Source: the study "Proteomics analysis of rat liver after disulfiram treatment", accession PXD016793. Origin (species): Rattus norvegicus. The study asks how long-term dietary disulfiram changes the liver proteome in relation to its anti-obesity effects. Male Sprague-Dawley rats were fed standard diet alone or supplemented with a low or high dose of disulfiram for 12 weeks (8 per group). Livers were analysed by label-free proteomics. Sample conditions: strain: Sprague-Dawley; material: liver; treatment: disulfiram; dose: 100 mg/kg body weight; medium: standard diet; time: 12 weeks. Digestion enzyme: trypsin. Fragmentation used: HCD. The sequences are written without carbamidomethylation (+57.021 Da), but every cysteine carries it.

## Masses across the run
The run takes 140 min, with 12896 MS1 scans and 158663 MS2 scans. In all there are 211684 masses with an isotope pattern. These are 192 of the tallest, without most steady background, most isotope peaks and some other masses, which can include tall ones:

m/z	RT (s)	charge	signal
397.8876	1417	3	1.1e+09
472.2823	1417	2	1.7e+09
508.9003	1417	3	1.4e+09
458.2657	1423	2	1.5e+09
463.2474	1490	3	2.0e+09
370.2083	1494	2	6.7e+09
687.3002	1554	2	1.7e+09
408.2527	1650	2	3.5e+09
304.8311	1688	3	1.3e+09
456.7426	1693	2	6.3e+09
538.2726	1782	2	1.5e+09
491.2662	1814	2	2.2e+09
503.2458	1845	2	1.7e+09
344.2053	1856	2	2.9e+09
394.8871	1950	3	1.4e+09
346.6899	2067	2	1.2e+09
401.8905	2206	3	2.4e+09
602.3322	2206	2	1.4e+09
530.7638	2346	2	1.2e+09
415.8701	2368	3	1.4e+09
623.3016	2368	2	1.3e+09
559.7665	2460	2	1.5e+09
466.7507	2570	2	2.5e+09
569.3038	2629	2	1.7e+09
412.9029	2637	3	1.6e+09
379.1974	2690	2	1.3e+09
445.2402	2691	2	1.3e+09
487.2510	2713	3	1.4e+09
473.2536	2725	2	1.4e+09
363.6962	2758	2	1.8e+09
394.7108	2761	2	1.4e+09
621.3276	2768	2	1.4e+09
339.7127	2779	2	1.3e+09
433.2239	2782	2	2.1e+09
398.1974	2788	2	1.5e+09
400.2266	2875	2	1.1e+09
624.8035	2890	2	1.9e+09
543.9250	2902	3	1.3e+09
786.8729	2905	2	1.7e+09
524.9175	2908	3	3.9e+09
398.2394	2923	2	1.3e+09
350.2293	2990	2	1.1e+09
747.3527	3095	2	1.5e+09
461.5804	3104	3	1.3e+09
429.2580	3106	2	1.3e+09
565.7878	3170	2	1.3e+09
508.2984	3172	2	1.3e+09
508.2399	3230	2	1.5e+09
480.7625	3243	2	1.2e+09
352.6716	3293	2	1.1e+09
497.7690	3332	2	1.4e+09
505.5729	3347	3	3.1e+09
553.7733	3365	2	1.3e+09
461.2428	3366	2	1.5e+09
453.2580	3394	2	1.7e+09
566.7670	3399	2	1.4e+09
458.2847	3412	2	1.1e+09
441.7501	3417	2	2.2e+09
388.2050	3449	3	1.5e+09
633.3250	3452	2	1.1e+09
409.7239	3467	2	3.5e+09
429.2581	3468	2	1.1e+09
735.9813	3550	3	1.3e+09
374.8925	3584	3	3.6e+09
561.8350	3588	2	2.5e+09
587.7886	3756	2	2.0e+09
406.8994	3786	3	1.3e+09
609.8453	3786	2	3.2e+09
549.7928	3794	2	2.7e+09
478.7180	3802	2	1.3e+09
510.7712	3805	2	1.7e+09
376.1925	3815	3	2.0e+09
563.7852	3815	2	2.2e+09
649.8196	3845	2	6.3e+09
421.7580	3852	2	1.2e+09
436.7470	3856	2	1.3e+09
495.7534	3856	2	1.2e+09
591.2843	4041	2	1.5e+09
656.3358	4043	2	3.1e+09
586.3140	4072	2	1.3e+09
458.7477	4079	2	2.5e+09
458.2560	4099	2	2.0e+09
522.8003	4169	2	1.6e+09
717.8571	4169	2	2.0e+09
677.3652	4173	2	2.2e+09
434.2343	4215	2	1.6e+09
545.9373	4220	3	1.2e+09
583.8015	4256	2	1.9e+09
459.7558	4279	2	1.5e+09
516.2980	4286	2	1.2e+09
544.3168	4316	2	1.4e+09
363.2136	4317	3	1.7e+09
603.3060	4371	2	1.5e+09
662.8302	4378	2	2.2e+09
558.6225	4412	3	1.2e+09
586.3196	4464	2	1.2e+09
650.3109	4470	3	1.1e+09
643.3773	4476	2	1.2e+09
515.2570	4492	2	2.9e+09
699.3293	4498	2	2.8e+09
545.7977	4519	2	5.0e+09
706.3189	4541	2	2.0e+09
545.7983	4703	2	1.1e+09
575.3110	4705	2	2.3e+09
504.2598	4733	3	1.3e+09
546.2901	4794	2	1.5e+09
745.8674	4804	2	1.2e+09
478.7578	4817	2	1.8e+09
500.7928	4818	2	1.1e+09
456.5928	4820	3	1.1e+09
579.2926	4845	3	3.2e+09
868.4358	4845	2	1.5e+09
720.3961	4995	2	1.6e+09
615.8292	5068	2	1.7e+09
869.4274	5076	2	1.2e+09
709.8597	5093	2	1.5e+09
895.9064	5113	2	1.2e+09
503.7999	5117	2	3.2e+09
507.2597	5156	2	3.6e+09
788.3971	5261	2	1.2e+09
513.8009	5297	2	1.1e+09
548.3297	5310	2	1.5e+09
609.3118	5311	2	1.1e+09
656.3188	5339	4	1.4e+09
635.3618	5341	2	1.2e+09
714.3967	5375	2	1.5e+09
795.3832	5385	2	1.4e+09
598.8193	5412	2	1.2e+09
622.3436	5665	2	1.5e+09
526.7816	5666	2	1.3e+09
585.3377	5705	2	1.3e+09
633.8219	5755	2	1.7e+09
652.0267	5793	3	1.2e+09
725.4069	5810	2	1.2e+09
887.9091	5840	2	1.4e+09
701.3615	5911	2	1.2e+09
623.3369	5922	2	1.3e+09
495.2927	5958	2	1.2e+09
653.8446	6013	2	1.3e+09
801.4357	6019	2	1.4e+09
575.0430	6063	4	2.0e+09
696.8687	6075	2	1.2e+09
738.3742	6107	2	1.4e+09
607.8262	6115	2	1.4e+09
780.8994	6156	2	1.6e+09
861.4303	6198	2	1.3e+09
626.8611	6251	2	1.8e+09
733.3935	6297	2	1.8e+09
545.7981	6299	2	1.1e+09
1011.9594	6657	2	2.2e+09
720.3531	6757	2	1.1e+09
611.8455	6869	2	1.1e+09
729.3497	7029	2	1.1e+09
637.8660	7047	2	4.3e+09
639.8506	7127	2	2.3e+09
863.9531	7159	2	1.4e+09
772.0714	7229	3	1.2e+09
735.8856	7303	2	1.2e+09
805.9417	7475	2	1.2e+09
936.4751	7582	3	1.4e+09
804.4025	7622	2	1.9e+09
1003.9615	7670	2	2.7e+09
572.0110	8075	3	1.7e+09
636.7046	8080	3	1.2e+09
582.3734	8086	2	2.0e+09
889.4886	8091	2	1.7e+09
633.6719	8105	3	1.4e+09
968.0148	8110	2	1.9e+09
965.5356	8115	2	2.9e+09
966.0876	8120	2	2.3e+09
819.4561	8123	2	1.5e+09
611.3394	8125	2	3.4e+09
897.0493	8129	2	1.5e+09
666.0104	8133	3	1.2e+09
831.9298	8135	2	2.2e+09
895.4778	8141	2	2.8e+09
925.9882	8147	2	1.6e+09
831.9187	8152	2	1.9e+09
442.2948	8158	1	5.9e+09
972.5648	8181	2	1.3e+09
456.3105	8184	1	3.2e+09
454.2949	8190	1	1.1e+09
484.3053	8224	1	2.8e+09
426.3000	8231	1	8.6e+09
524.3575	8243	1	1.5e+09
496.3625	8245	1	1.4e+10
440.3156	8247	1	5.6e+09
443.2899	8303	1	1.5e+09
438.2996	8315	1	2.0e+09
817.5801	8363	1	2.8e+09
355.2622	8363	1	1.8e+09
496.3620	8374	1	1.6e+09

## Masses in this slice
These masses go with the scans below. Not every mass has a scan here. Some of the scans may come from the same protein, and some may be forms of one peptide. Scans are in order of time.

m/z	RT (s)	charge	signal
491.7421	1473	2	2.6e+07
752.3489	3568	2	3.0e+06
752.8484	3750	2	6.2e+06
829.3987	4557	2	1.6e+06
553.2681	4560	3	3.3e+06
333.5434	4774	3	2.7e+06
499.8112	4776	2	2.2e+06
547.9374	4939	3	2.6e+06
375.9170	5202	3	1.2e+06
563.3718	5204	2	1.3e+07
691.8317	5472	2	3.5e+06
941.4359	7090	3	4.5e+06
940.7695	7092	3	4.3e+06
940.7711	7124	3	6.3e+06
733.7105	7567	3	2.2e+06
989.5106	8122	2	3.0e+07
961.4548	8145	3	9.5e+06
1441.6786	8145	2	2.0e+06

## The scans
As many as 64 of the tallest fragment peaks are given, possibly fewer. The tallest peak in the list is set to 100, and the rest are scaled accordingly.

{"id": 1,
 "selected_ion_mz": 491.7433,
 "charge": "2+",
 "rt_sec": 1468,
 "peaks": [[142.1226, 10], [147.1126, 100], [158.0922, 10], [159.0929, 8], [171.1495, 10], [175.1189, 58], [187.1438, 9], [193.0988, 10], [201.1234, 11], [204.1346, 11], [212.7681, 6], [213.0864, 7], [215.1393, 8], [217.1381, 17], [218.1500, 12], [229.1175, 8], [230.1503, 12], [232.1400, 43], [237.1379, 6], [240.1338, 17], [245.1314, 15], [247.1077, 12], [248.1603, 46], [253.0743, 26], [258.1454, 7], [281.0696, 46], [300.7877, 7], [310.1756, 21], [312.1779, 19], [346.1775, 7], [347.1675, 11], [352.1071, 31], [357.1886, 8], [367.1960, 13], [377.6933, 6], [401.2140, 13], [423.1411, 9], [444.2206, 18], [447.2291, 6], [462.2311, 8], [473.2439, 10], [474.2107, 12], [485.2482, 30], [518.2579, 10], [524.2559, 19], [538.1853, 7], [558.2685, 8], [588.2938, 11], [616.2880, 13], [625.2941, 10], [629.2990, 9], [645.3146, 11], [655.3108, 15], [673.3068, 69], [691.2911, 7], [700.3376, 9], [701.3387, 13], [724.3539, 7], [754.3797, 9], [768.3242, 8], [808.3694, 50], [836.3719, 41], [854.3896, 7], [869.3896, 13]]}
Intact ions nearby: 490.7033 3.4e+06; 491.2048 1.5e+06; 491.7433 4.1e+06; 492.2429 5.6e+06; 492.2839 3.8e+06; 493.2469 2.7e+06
Assigned peaks:
y1 +K	147.1126
y2 +Y	310.1756
y3 +G	367.1960
b3 +RAE	357.1886
b4 +Q	485.2482
b5 +M	616.2880
b6 +G	673.3068
b7 +Y	836.3719
y7-H2O	808.3694
a5	588.2938
a6	645.3146
Possible identities:
  RAEQMGYK 95%

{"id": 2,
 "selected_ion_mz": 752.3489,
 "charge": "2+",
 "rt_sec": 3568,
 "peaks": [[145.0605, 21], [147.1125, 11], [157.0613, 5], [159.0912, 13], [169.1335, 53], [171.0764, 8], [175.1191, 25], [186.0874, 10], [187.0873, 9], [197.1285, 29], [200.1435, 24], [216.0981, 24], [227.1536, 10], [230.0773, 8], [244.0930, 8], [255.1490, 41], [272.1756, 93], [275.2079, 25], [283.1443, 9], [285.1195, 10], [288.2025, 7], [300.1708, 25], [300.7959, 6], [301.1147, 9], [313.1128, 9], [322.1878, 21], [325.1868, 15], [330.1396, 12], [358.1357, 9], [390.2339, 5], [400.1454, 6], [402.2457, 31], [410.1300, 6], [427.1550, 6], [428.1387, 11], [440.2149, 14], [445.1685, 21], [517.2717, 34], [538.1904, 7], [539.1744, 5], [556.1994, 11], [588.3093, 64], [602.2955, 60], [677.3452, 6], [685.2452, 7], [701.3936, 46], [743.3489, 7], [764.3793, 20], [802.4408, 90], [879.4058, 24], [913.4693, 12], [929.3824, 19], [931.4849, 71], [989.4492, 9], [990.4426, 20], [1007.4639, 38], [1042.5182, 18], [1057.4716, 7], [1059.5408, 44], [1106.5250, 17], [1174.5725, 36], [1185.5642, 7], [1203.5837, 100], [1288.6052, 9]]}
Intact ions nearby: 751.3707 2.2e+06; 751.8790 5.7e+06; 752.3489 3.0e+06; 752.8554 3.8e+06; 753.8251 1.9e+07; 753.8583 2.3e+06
Assigned peaks:
y1 +R	175.1191
y2 +I	288.2025
y3 +N	402.2457
y4 +D	517.2717
y5 +A	588.3093
y6 +L	701.3936
y7 +T	802.4408
y8 +E	931.4849
y9 +Q	1059.5408
y10 +D	1174.5725
y11 +N	1288.6052
b2 +SG	145.0605
b3 +A	216.0981
b4 +N	330.1396
b5 +D	445.1685
y8-H2O	913.4693
y9-NH3	1042.5182
b4-NH3	313.1128
b5-H2O	427.1550
b5-NH3	428.1387
b6-NH3	556.1994
b7-NH3	685.2452
parent-H2O++	743.3489
int. AN	186.0874
int. ND	230.0773
int. DQ	244.0930
int. AND	301.1147
int. NDQ	358.1357
Possible identities:
  SGANDQETLADNIR 90%

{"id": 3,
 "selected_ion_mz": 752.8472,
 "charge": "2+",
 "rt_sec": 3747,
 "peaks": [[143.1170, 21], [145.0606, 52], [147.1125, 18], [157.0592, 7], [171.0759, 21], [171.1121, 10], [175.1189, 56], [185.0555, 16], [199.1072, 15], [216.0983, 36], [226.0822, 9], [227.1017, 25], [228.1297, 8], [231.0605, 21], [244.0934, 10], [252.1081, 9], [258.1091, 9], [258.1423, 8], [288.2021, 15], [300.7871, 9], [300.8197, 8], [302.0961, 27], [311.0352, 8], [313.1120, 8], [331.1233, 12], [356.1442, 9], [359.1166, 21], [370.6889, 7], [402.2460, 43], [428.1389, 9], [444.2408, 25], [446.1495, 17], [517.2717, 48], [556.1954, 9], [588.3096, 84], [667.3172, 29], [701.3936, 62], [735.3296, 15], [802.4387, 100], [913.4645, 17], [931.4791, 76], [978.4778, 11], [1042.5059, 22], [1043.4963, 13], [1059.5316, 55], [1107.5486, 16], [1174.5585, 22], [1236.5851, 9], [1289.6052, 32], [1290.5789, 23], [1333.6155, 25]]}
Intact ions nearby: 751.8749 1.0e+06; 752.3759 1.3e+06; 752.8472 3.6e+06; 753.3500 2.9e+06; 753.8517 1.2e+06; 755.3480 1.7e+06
Against scan 2, this peptide measures about 1.00 Da heavier. Recurring here: scan 2's y3, y4, y5, y6, y7, y8, y9 and y10. Moved by the same mass: scan 2's y11 to 1289.6052.
Assigned peaks:
y1 +R	175.1189
y2 +I	288.2021
y3 +N	402.2460
y4 +D	517.2717
y5 +A	588.3096
y6 +L	701.3936
y7 +T	802.4387
y8 +E	931.4791
y9 +Q	1059.5316
y10 +D	1174.5585
y11 +N[Deamidated]	1289.6052
b2 +SG	145.0606
b3 +A	216.0983
b4 +N[Deamidated]	331.1233
b5 +D	446.1495
y8-H2O	913.4645
y9-NH3	1042.5059
b4-H2O	313.1120
b5-H2O	428.1389
b6-H2O	556.1954
int. N[Deamidated]D	231.0605
int. DQ	244.0934
int. QE	258.1091
int. AN[Deamidated]D	302.0961
int. N[Deamidated]DQ	359.1166
Possible identities:
  SGAN[Deamidated]DQETLADNIR 99%

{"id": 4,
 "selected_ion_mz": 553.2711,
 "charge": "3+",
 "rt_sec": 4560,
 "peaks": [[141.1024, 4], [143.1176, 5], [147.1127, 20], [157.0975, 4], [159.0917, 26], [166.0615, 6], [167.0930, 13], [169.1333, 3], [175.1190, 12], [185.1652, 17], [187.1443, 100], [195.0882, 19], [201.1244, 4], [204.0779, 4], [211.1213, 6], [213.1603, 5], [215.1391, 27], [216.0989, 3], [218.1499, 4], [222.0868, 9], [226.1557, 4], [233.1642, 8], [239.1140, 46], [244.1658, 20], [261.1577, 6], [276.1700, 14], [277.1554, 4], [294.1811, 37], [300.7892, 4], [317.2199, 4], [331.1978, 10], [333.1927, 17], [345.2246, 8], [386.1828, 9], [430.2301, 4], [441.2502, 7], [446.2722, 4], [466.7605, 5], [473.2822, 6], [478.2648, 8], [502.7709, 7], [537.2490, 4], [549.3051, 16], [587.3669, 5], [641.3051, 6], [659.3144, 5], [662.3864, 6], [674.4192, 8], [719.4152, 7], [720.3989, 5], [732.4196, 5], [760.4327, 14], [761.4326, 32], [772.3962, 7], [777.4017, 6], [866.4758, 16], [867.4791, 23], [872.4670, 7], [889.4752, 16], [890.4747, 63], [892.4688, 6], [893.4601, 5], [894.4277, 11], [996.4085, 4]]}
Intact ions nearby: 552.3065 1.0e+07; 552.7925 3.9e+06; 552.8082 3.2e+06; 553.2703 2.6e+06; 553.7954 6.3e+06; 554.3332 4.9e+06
Assigned peaks:
y1 +K	147.1127
y2 +P	244.1658
y3 +S	331.1978
y4 +F	478.2648
y5 +A	549.3051
y6 +L	662.3864
b4	537.2490
b8	996.4085
y2-H2O	226.1557
y3-H2O++	157.0975
Possible identities:
  M[Oxidation]KNFETNDLAFSPK 90%

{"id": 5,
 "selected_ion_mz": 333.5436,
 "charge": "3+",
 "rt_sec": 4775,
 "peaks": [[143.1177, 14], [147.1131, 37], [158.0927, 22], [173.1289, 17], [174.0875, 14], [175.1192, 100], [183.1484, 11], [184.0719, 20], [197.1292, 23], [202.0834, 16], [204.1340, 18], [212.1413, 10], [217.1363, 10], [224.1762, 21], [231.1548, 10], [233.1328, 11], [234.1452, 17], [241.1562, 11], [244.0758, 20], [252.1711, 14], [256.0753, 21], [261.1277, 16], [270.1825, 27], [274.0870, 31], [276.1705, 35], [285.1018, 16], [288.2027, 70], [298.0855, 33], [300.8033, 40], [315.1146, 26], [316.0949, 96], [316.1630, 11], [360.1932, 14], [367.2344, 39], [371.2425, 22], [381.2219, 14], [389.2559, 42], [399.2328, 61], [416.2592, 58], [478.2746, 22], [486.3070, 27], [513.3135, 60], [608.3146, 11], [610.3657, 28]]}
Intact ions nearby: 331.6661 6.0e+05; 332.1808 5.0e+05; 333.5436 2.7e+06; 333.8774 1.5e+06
Assigned peaks:
y1 +R	175.1192
y2 +L	288.2027
y3 +Q	416.2592
y4 +P	513.3135
y5 +P	610.3657
b2 +FK	276.1705
b3 +L	389.2559
b4 +P	486.3070
y1-NH3	158.0927
y3-NH3	399.2328
b3-H2O	371.2425
Possible identities:
  FKLPPQLR 99%

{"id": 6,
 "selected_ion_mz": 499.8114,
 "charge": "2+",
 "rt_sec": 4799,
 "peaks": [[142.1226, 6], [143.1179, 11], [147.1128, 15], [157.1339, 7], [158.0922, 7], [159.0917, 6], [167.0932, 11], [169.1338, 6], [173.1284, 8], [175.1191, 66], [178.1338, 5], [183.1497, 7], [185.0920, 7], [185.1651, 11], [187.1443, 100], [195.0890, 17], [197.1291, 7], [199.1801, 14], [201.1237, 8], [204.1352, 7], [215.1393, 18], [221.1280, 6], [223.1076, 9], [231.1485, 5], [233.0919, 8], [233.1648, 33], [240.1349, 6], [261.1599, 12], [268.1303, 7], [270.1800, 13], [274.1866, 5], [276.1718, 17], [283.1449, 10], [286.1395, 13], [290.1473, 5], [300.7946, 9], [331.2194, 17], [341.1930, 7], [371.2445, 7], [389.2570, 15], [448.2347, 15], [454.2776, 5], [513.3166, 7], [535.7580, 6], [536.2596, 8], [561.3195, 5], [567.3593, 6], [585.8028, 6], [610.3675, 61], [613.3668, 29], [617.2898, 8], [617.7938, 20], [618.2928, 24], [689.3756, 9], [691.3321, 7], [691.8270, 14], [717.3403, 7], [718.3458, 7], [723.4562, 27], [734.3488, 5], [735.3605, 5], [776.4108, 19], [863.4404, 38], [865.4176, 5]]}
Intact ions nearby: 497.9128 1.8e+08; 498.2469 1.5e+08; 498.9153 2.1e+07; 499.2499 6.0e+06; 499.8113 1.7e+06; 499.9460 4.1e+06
The same neutral mass as scan 5, at another charge and at about the same time. Recurring here: that scan's b2, b3, y1, y4 and y5.
Assigned peaks:
y1 +R	175.1191
y4 +PQL	513.3166
y5 +P	610.3675
y6 +L	723.4562
b2 +FK	276.1718
b3 +L	389.2570
y1-NH3	158.0922
b3-H2O	371.2445
Possible identities:
  FKLPPQLR 98%

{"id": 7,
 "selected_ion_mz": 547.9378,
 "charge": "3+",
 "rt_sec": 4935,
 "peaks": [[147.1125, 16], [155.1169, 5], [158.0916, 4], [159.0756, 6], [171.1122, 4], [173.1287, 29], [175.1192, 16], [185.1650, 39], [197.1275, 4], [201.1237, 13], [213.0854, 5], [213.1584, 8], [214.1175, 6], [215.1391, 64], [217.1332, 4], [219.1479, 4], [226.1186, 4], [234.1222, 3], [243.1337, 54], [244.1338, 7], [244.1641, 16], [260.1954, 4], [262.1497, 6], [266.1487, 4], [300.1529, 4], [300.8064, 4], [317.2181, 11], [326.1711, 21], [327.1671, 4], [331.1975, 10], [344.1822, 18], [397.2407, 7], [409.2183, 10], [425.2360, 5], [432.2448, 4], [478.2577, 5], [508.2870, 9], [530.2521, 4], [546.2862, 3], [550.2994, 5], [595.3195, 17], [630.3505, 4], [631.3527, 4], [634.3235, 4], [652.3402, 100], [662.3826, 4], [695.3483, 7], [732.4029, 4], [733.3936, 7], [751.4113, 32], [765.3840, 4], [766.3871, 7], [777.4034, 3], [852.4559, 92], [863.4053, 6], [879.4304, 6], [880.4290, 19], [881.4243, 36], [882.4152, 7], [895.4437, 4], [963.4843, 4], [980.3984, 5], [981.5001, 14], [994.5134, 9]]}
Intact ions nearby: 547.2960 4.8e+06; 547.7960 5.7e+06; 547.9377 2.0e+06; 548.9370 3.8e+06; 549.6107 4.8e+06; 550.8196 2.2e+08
Relative to scan 4, the neutral mass is about 16.00 Da lighter. Shared peaks include scan 4's y1, y2, y3, y4 and y6. Shifted by that mass: that scan's b8 to 980.3984.
Assigned peaks:
y1 +K	147.1125
y2 +P	244.1641
y3 +S	331.1975
y4 +F	478.2577
y6 +LA	662.3826
y7 +D	777.4034
b8	980.3984
y5-H2O++	266.1487
Possible identities:
  MKNFETNDLAFSPK 90%
Likely also present: LETVGSVFSR (2+), giving y1 175.1192, b2 243.1337, y2 262.1497, b3 344.1822, y3 409.2183, y4 508.2870, y5 595.3195, y6 652.3402, y8 852.4559

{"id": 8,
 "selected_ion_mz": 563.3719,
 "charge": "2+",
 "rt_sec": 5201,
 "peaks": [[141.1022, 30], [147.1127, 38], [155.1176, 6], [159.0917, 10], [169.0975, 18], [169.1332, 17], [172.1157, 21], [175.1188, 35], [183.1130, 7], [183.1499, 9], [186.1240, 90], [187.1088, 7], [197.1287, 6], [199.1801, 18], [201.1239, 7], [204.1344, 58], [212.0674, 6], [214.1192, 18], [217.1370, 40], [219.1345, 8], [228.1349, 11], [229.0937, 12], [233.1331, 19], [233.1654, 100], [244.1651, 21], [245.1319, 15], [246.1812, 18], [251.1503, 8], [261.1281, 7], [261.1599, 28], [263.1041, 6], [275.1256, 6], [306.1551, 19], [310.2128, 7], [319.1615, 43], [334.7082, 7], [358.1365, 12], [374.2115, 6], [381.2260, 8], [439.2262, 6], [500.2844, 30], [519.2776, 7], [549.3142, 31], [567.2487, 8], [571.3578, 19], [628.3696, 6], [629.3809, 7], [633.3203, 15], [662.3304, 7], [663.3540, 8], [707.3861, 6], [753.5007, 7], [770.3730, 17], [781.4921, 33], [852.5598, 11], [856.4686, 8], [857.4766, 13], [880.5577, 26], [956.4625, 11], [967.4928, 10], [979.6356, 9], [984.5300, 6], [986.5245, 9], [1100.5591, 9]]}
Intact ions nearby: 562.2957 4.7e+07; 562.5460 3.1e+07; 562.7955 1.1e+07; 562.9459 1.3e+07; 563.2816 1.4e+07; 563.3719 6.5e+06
Assigned peaks:
y1 +K	147.1127
y2 +V	246.1812
b5	571.3578
b6++ +P	334.7082
b7 +I	781.4921
b8 +V	880.5577
b9 +V	979.6356
a7	753.5007
Possible identities:
  RLTSLPIVVK 90%

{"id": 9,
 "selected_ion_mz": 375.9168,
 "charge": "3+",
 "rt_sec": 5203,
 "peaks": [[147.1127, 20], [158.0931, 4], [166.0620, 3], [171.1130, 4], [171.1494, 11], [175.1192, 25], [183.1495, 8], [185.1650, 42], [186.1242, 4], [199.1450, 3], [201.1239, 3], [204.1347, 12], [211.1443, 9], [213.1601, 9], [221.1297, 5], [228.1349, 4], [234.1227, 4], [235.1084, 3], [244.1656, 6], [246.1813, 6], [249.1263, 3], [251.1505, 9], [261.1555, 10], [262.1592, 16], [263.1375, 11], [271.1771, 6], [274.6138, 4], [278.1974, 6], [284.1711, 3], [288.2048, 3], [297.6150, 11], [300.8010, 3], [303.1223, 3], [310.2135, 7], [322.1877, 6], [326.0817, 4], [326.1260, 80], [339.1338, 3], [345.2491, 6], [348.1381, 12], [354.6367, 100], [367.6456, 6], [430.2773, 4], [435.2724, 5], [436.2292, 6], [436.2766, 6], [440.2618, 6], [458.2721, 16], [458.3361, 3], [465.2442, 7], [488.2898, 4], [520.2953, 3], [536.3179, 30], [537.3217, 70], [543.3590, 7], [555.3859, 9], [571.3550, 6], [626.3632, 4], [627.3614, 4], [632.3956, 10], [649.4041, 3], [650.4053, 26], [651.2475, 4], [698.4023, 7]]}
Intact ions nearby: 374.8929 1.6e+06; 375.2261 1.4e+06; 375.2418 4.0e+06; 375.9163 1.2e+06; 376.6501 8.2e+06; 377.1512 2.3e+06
Same neutral mass as scan 8, at another charge and at about the same time. Shared peaks include scan 8's b5, y1 and y2.
Assigned peaks:
y1 +K	147.1127
y2 +V	246.1813
y3 +V	345.2491
y4 +I	458.3361
y5 +P	555.3859
y5++	278.1974
b3++ +RLT	186.1242
b4 +S	458.2721
b5 +L	571.3550
b4-H2O	440.2618
b4-NH3++	221.1297
b6-H2O	650.4053
a4	430.2773
a5	543.3590
Possible identities:
  RLTSLPIVVK 99%

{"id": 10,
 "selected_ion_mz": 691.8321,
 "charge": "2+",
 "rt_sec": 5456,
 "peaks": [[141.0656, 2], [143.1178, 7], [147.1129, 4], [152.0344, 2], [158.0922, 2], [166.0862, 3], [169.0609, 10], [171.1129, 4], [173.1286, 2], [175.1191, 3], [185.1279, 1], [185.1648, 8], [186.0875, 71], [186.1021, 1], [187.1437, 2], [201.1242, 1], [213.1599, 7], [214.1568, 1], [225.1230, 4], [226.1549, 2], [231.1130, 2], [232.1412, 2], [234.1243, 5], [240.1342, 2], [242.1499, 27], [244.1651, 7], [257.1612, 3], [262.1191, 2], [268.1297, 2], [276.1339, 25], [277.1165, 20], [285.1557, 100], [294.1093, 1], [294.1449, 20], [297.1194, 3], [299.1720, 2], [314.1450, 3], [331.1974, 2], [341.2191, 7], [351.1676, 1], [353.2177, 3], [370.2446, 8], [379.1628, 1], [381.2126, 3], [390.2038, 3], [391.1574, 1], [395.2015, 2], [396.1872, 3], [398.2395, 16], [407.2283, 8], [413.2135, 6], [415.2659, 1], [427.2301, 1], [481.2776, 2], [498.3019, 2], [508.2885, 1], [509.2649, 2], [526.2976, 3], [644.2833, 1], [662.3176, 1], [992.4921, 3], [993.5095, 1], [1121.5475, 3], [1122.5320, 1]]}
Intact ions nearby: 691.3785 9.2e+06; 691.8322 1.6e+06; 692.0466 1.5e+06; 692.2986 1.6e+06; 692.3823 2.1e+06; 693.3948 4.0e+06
Relative to scan 7, the neutral mass is about 259.14 Da lighter. The peaks in common include that scan's y1, y2 and y3.
Assigned peaks:
y1 +K	147.1129
y2 +P	244.1651
y3 +S	331.1974
y10	1121.5475
b2 +NF	262.1191
b3 +E	391.1574
y2-H2O	226.1549
a2	234.1243
Possible identities:
  NFETNDLAFSPK 90%

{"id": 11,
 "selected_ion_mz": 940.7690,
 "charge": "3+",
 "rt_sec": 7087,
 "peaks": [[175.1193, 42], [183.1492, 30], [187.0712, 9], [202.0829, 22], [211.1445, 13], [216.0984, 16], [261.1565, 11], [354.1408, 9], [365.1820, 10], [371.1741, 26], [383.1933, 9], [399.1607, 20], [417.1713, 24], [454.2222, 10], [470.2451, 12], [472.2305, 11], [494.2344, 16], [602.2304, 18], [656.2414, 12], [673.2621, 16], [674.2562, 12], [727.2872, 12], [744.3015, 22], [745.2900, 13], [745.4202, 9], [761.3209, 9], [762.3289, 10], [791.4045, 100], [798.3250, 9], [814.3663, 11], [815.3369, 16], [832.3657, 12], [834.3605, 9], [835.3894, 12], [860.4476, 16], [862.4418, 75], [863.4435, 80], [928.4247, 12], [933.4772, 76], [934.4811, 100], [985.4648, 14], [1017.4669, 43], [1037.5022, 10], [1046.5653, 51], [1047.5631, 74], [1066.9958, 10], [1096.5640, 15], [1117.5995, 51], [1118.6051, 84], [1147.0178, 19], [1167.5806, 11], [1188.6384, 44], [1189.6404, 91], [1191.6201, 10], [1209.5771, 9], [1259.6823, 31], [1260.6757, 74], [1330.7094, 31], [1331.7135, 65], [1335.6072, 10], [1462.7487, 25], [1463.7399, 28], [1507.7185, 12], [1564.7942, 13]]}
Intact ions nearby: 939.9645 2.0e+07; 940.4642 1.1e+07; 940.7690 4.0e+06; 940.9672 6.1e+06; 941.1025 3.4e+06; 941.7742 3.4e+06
Assigned peaks:
y1 +R	175.1193
y7	745.4202
y8 +D	860.4476
y10 +HV	1096.5640
y19++	1017.4669
y20++ +V	1066.9958
y21++ +C	1147.0178
y19-CH4SO++	985.4648
Possible identities:
  VSMPICVGATAMQCM[Oxidation]AHVDGELATVR 55%
  VSMPICVGATAM[Oxidation]QCMAHVDGELATVR 30%
Likely also present: NSNTMAAAALAAPSLGFDR (2+), giving b2 202.0829, b4 417.1713, y4 494.2344, b8 761.3209, y7 791.4045, b9 832.3657, y8 862.4418, y9 933.4772, y10 1046.5653, y11 1117.5995, y12 1188.6384, y13 1259.6823, y14 1330.7094

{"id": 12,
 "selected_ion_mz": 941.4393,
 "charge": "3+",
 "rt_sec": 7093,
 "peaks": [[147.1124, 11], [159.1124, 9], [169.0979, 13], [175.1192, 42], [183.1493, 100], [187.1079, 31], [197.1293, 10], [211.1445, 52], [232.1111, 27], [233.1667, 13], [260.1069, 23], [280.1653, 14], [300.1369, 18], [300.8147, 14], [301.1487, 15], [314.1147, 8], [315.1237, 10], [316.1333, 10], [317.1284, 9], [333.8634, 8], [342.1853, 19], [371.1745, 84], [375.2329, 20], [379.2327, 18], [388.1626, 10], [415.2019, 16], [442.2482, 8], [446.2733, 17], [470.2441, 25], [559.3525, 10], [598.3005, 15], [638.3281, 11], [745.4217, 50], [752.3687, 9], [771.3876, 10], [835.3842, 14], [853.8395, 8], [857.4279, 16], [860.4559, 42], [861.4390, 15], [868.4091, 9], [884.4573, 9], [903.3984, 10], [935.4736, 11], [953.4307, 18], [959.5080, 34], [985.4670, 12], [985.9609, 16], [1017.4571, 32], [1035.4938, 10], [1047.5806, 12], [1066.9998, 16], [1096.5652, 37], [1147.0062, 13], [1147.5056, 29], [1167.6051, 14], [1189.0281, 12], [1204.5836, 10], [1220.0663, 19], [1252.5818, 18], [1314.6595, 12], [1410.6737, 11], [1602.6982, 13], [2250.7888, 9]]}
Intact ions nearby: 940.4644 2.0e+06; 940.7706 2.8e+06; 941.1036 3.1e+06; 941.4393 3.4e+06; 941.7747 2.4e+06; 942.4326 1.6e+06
Assigned peaks:
y1 +R	175.1192
y3 +TV	375.2329
y4 +A	446.2733
y5 +L	559.3525
y7 +GE	745.4217
y8 +D	860.4559
y9 +V	959.5080
y10 +H	1096.5652
y11 +A	1167.6051
y12 +M[Oxidation]	1314.6595
y17++	953.4307
y19++ +GA	1017.4571
y20++ +V	1066.9998
y21++ +C	1147.0062
b2 +VS	187.1079
b4 +MP	415.2019
y13-CH4SO	1410.6737
y19-CH4SO++	985.4670
b2-H2O	169.0979
b3-H2O	300.1369
a2	159.1124
int. GATA	301.1487
int. SMP	316.1333
int. CVG	317.1284
int. MPI	342.1853
int. PIC	371.1745
int. CVGA	388.1626
int. PICV	470.2441
int. PICVGA	598.3005
y19-CH4SO++ isotope	985.9609
y21++ isotope	1147.5056
Possible identities:
  VSMPICVGATAMQCM[Oxidation]AHVDGELATVR isolated at M+2 80%
  VSMPICVGATAM[Oxidation]QCMAHVDGELATVR isolated at M+2 15%

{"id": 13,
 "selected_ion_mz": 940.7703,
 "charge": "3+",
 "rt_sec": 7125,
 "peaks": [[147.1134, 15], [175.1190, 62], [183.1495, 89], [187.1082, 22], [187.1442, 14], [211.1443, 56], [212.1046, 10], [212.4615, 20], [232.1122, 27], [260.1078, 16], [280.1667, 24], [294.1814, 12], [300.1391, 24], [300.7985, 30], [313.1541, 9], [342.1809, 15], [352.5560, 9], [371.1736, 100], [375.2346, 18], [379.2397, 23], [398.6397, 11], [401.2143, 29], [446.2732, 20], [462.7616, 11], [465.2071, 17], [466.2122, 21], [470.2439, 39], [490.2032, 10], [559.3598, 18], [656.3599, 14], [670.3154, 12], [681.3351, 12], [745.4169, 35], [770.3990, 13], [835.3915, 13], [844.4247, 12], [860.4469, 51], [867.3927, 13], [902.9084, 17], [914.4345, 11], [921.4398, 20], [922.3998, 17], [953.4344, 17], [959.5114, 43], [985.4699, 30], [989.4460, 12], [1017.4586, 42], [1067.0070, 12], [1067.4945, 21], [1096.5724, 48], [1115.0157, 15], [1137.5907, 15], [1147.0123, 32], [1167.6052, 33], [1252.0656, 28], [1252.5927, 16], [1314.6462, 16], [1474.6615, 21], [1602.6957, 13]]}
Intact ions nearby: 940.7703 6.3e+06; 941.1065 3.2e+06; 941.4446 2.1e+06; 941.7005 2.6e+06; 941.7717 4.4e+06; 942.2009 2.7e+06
Assigned peaks:
y1 +R	175.1190
y3 +TV	375.2346
y4 +A	446.2732
y5 +L	559.3598
y7 +GE	745.4169
y8 +D	860.4469
y9 +V	959.5114
y10 +H	1096.5724
y11 +A	1167.6052
y12 +M[Oxidation]	1314.6462
y13 +C	1474.6615
y15++ +MQ	867.3927
y16++ +A	902.9084
y17++ +T	953.4344
y19++ +GA	1017.4586
y20++ +V	1067.0070
y21++ +C	1147.0123
y23++ +PI	1252.0656
b2 +VS	187.1082
y15-CH4SO++	835.3915
y17-CH4SO++	921.4398
y19-CH4SO++	985.4699
y21-CH4SO++	1115.0157
b3-H2O	300.1391
b6-H2O	670.3154
b17-H2O++	922.3998
int. PI-CO	183.1495
int. PI	211.1443
int. CV-CO	232.1122
int. CV	260.1078
int. PIC	371.1736
int. PICV	470.2439
Possible identities:
  VSMPICVGATAMQCM[Oxidation]AHVDGELATVR 95%

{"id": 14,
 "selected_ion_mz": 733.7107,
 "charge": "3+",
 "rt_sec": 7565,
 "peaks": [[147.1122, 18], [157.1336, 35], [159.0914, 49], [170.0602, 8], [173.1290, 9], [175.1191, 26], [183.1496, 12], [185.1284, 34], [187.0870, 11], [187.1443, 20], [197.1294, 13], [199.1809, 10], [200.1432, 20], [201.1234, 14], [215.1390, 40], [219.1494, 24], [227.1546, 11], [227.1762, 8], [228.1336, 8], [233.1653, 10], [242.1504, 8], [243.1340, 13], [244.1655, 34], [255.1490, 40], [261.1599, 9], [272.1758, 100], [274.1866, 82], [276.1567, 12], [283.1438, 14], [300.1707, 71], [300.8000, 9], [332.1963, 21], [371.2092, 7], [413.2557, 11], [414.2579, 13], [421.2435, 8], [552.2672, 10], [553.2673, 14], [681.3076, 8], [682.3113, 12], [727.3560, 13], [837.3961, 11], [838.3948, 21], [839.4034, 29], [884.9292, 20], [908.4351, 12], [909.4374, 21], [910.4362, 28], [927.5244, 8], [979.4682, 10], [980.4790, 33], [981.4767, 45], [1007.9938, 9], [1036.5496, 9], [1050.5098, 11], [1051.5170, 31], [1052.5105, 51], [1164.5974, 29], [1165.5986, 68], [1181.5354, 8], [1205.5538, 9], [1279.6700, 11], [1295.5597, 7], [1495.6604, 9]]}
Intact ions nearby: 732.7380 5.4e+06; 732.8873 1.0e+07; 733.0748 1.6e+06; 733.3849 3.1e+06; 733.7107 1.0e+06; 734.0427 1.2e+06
Assigned peaks:
y1 +R	175.1191
y2 +V	274.1866
y8	979.4682
y12++	727.3560
y15++ +TVD	884.9292
y17++ +FV	1007.9938
b2 +AI	185.1284
b3 +F	332.1963
b4-H2O	413.2557
a2	157.1336
Possible identities:
  AIFVTVDTPYLGN[Deamidated]RFDDVR 75%

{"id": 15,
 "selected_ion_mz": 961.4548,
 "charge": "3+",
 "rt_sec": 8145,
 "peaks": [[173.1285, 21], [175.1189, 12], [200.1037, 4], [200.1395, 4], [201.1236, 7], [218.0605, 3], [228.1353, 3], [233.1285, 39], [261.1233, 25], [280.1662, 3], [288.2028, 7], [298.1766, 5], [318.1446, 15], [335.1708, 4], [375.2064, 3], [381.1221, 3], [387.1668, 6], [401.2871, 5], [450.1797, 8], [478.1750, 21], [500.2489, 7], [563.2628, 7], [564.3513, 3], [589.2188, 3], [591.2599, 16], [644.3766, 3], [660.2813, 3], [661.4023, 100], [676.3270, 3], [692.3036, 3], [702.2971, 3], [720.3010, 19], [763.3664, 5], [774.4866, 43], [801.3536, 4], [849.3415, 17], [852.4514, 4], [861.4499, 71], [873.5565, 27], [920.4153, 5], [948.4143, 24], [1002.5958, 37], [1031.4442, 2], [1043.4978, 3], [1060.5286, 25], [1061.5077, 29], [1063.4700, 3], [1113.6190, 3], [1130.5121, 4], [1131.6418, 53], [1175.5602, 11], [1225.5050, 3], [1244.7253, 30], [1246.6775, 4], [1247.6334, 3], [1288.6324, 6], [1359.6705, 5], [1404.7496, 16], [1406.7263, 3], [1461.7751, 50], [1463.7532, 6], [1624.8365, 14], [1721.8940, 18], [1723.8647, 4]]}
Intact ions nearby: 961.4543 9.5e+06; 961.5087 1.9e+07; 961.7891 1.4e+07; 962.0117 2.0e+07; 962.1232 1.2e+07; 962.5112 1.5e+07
Assigned peaks:
y5	676.3270
y6 +S	763.3664
y9 +PSL	1060.5286
y10 +D	1175.5602
y11 +I	1288.6324
y12 +A	1359.6705
b12	1225.5050
y9-NH3	1043.4978
Possible identities:
  GNFGDNSGLAEYVAQAIDPSLSWDDIK 90%
Likely also present: SIPYGCLEEVIPYLIR (2+), giving y1 175.1189, b2 201.1236, y2 288.2028, b3 298.1766, y3 401.2871, y4 564.3513, y5 661.4023, y6 774.4866, y7 873.5565, b8 920.4153, y8 1002.5958, y9 1131.6418, y10 1244.7253, y11 1404.7496, y12 1461.7751, y13 1624.8365, y14 1721.8940

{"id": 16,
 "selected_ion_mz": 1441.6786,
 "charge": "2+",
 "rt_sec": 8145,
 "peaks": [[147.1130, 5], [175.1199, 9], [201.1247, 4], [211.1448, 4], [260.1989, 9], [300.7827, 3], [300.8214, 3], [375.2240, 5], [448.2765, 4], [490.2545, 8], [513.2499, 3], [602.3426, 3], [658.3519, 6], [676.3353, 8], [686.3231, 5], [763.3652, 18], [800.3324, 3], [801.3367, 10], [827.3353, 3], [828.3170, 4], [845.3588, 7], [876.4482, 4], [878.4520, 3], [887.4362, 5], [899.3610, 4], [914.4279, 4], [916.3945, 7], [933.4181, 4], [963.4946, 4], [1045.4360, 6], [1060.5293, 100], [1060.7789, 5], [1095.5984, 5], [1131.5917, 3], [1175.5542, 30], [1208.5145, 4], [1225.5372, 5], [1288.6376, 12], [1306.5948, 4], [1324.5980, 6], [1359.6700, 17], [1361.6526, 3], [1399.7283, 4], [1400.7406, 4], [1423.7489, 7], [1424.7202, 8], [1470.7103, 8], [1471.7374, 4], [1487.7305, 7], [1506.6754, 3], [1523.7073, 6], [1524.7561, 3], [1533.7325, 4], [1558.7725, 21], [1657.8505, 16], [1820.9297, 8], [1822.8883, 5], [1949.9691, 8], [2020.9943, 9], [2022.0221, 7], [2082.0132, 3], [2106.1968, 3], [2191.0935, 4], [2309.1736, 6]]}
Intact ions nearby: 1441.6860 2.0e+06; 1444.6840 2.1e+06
Same neutral mass as scan 15, in a different charge state and at about the same time. Shared peaks include that scan's y5, y6, y9, y10, y11 and y12.
Assigned peaks:
y1 +K	147.1130
y2 +I	260.1989
y3 +D	375.2240
y4 +D	490.2545
y5 +W	676.3353
y6 +S	763.3652
y7 +L	876.4482
y8 +S	963.4946
y9 +P	1060.5293
y10 +D	1175.5542
y11 +I	1288.6376
y12 +A	1359.6700
y13 +Q	1487.7305
y14 +A	1558.7725
y15 +V	1657.8505
y16 +Y	1820.9297
y17 +E	1949.9691
y18 +A	2020.9943
y20 +GL	2191.0935
b10	933.4181
b13 +EYV	1324.5980
y13-NH3	1470.7103
b9-NH3	845.3588
b10-NH3	916.3945
b11-NH3	1045.4360
b13-H2O	1306.5948
b15-NH3	1506.6754
int. SL	201.1247
Possible identities:
  GNFGDNSGLAEYVAQAIDPSLSWDDIK 99%

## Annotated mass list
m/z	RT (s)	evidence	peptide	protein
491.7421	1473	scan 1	RAEQMGYK	Hao1
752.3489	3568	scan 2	SGANDQETLADNIR	Hao1
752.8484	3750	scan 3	SGAN[Deamidated]DQETLADNIR	Hao1
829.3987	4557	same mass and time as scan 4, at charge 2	M[Oxidation]KNFETNDLAFSPK	Hao1
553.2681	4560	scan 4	M[Oxidation]KNFETNDLAFSPK	Hao1
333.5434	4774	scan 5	FKLPPQLR	Hao1
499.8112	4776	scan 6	FKLPPQLR	Hao1
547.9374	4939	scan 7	MKNFETNDLAFSPK	Hao1
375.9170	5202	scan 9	RLTSLPIVVK	Hao1
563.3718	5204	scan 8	RLTSLPIVVK	Hao1
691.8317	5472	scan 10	NFETNDLAFSPK	Hao1
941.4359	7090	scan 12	VSMPICVGATAMQCM[Oxidation]AHVDGELATVR isolated at M+2 (site uncertain)	Hao1
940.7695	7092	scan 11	VSMPICVGATAMQCM[Oxidation]AHVDGELATVR (site uncertain)	Hao1
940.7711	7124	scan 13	VSMPICVGATAMQCM[Oxidation]AHVDGELATVR	Hao1
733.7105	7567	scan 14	AIFVTVDTPYLGN[Deamidated]RFDDVR (uncertain)	Hao1, if the peptide is right
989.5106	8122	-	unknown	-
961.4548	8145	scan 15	GNFGDNSGLAEYVAQAIDPSLSWDDIK	Hao1
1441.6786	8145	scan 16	GNFGDNSGLAEYVAQAIDPSLSWDDIK	Hao1

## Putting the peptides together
- Scans 1, 2, 3, 4, 5, 6, 7, 8, 9, 10, 11, 12, 13, 15 and 16: 8 peptides of 2-Hydroxyacid oxidase 1 (Hao1, B0BNF9). These scans cover residues 29-42, 71-96, 146-153, 175-223 and 227-236 of its 370 residues. Scan 14 may belong here too.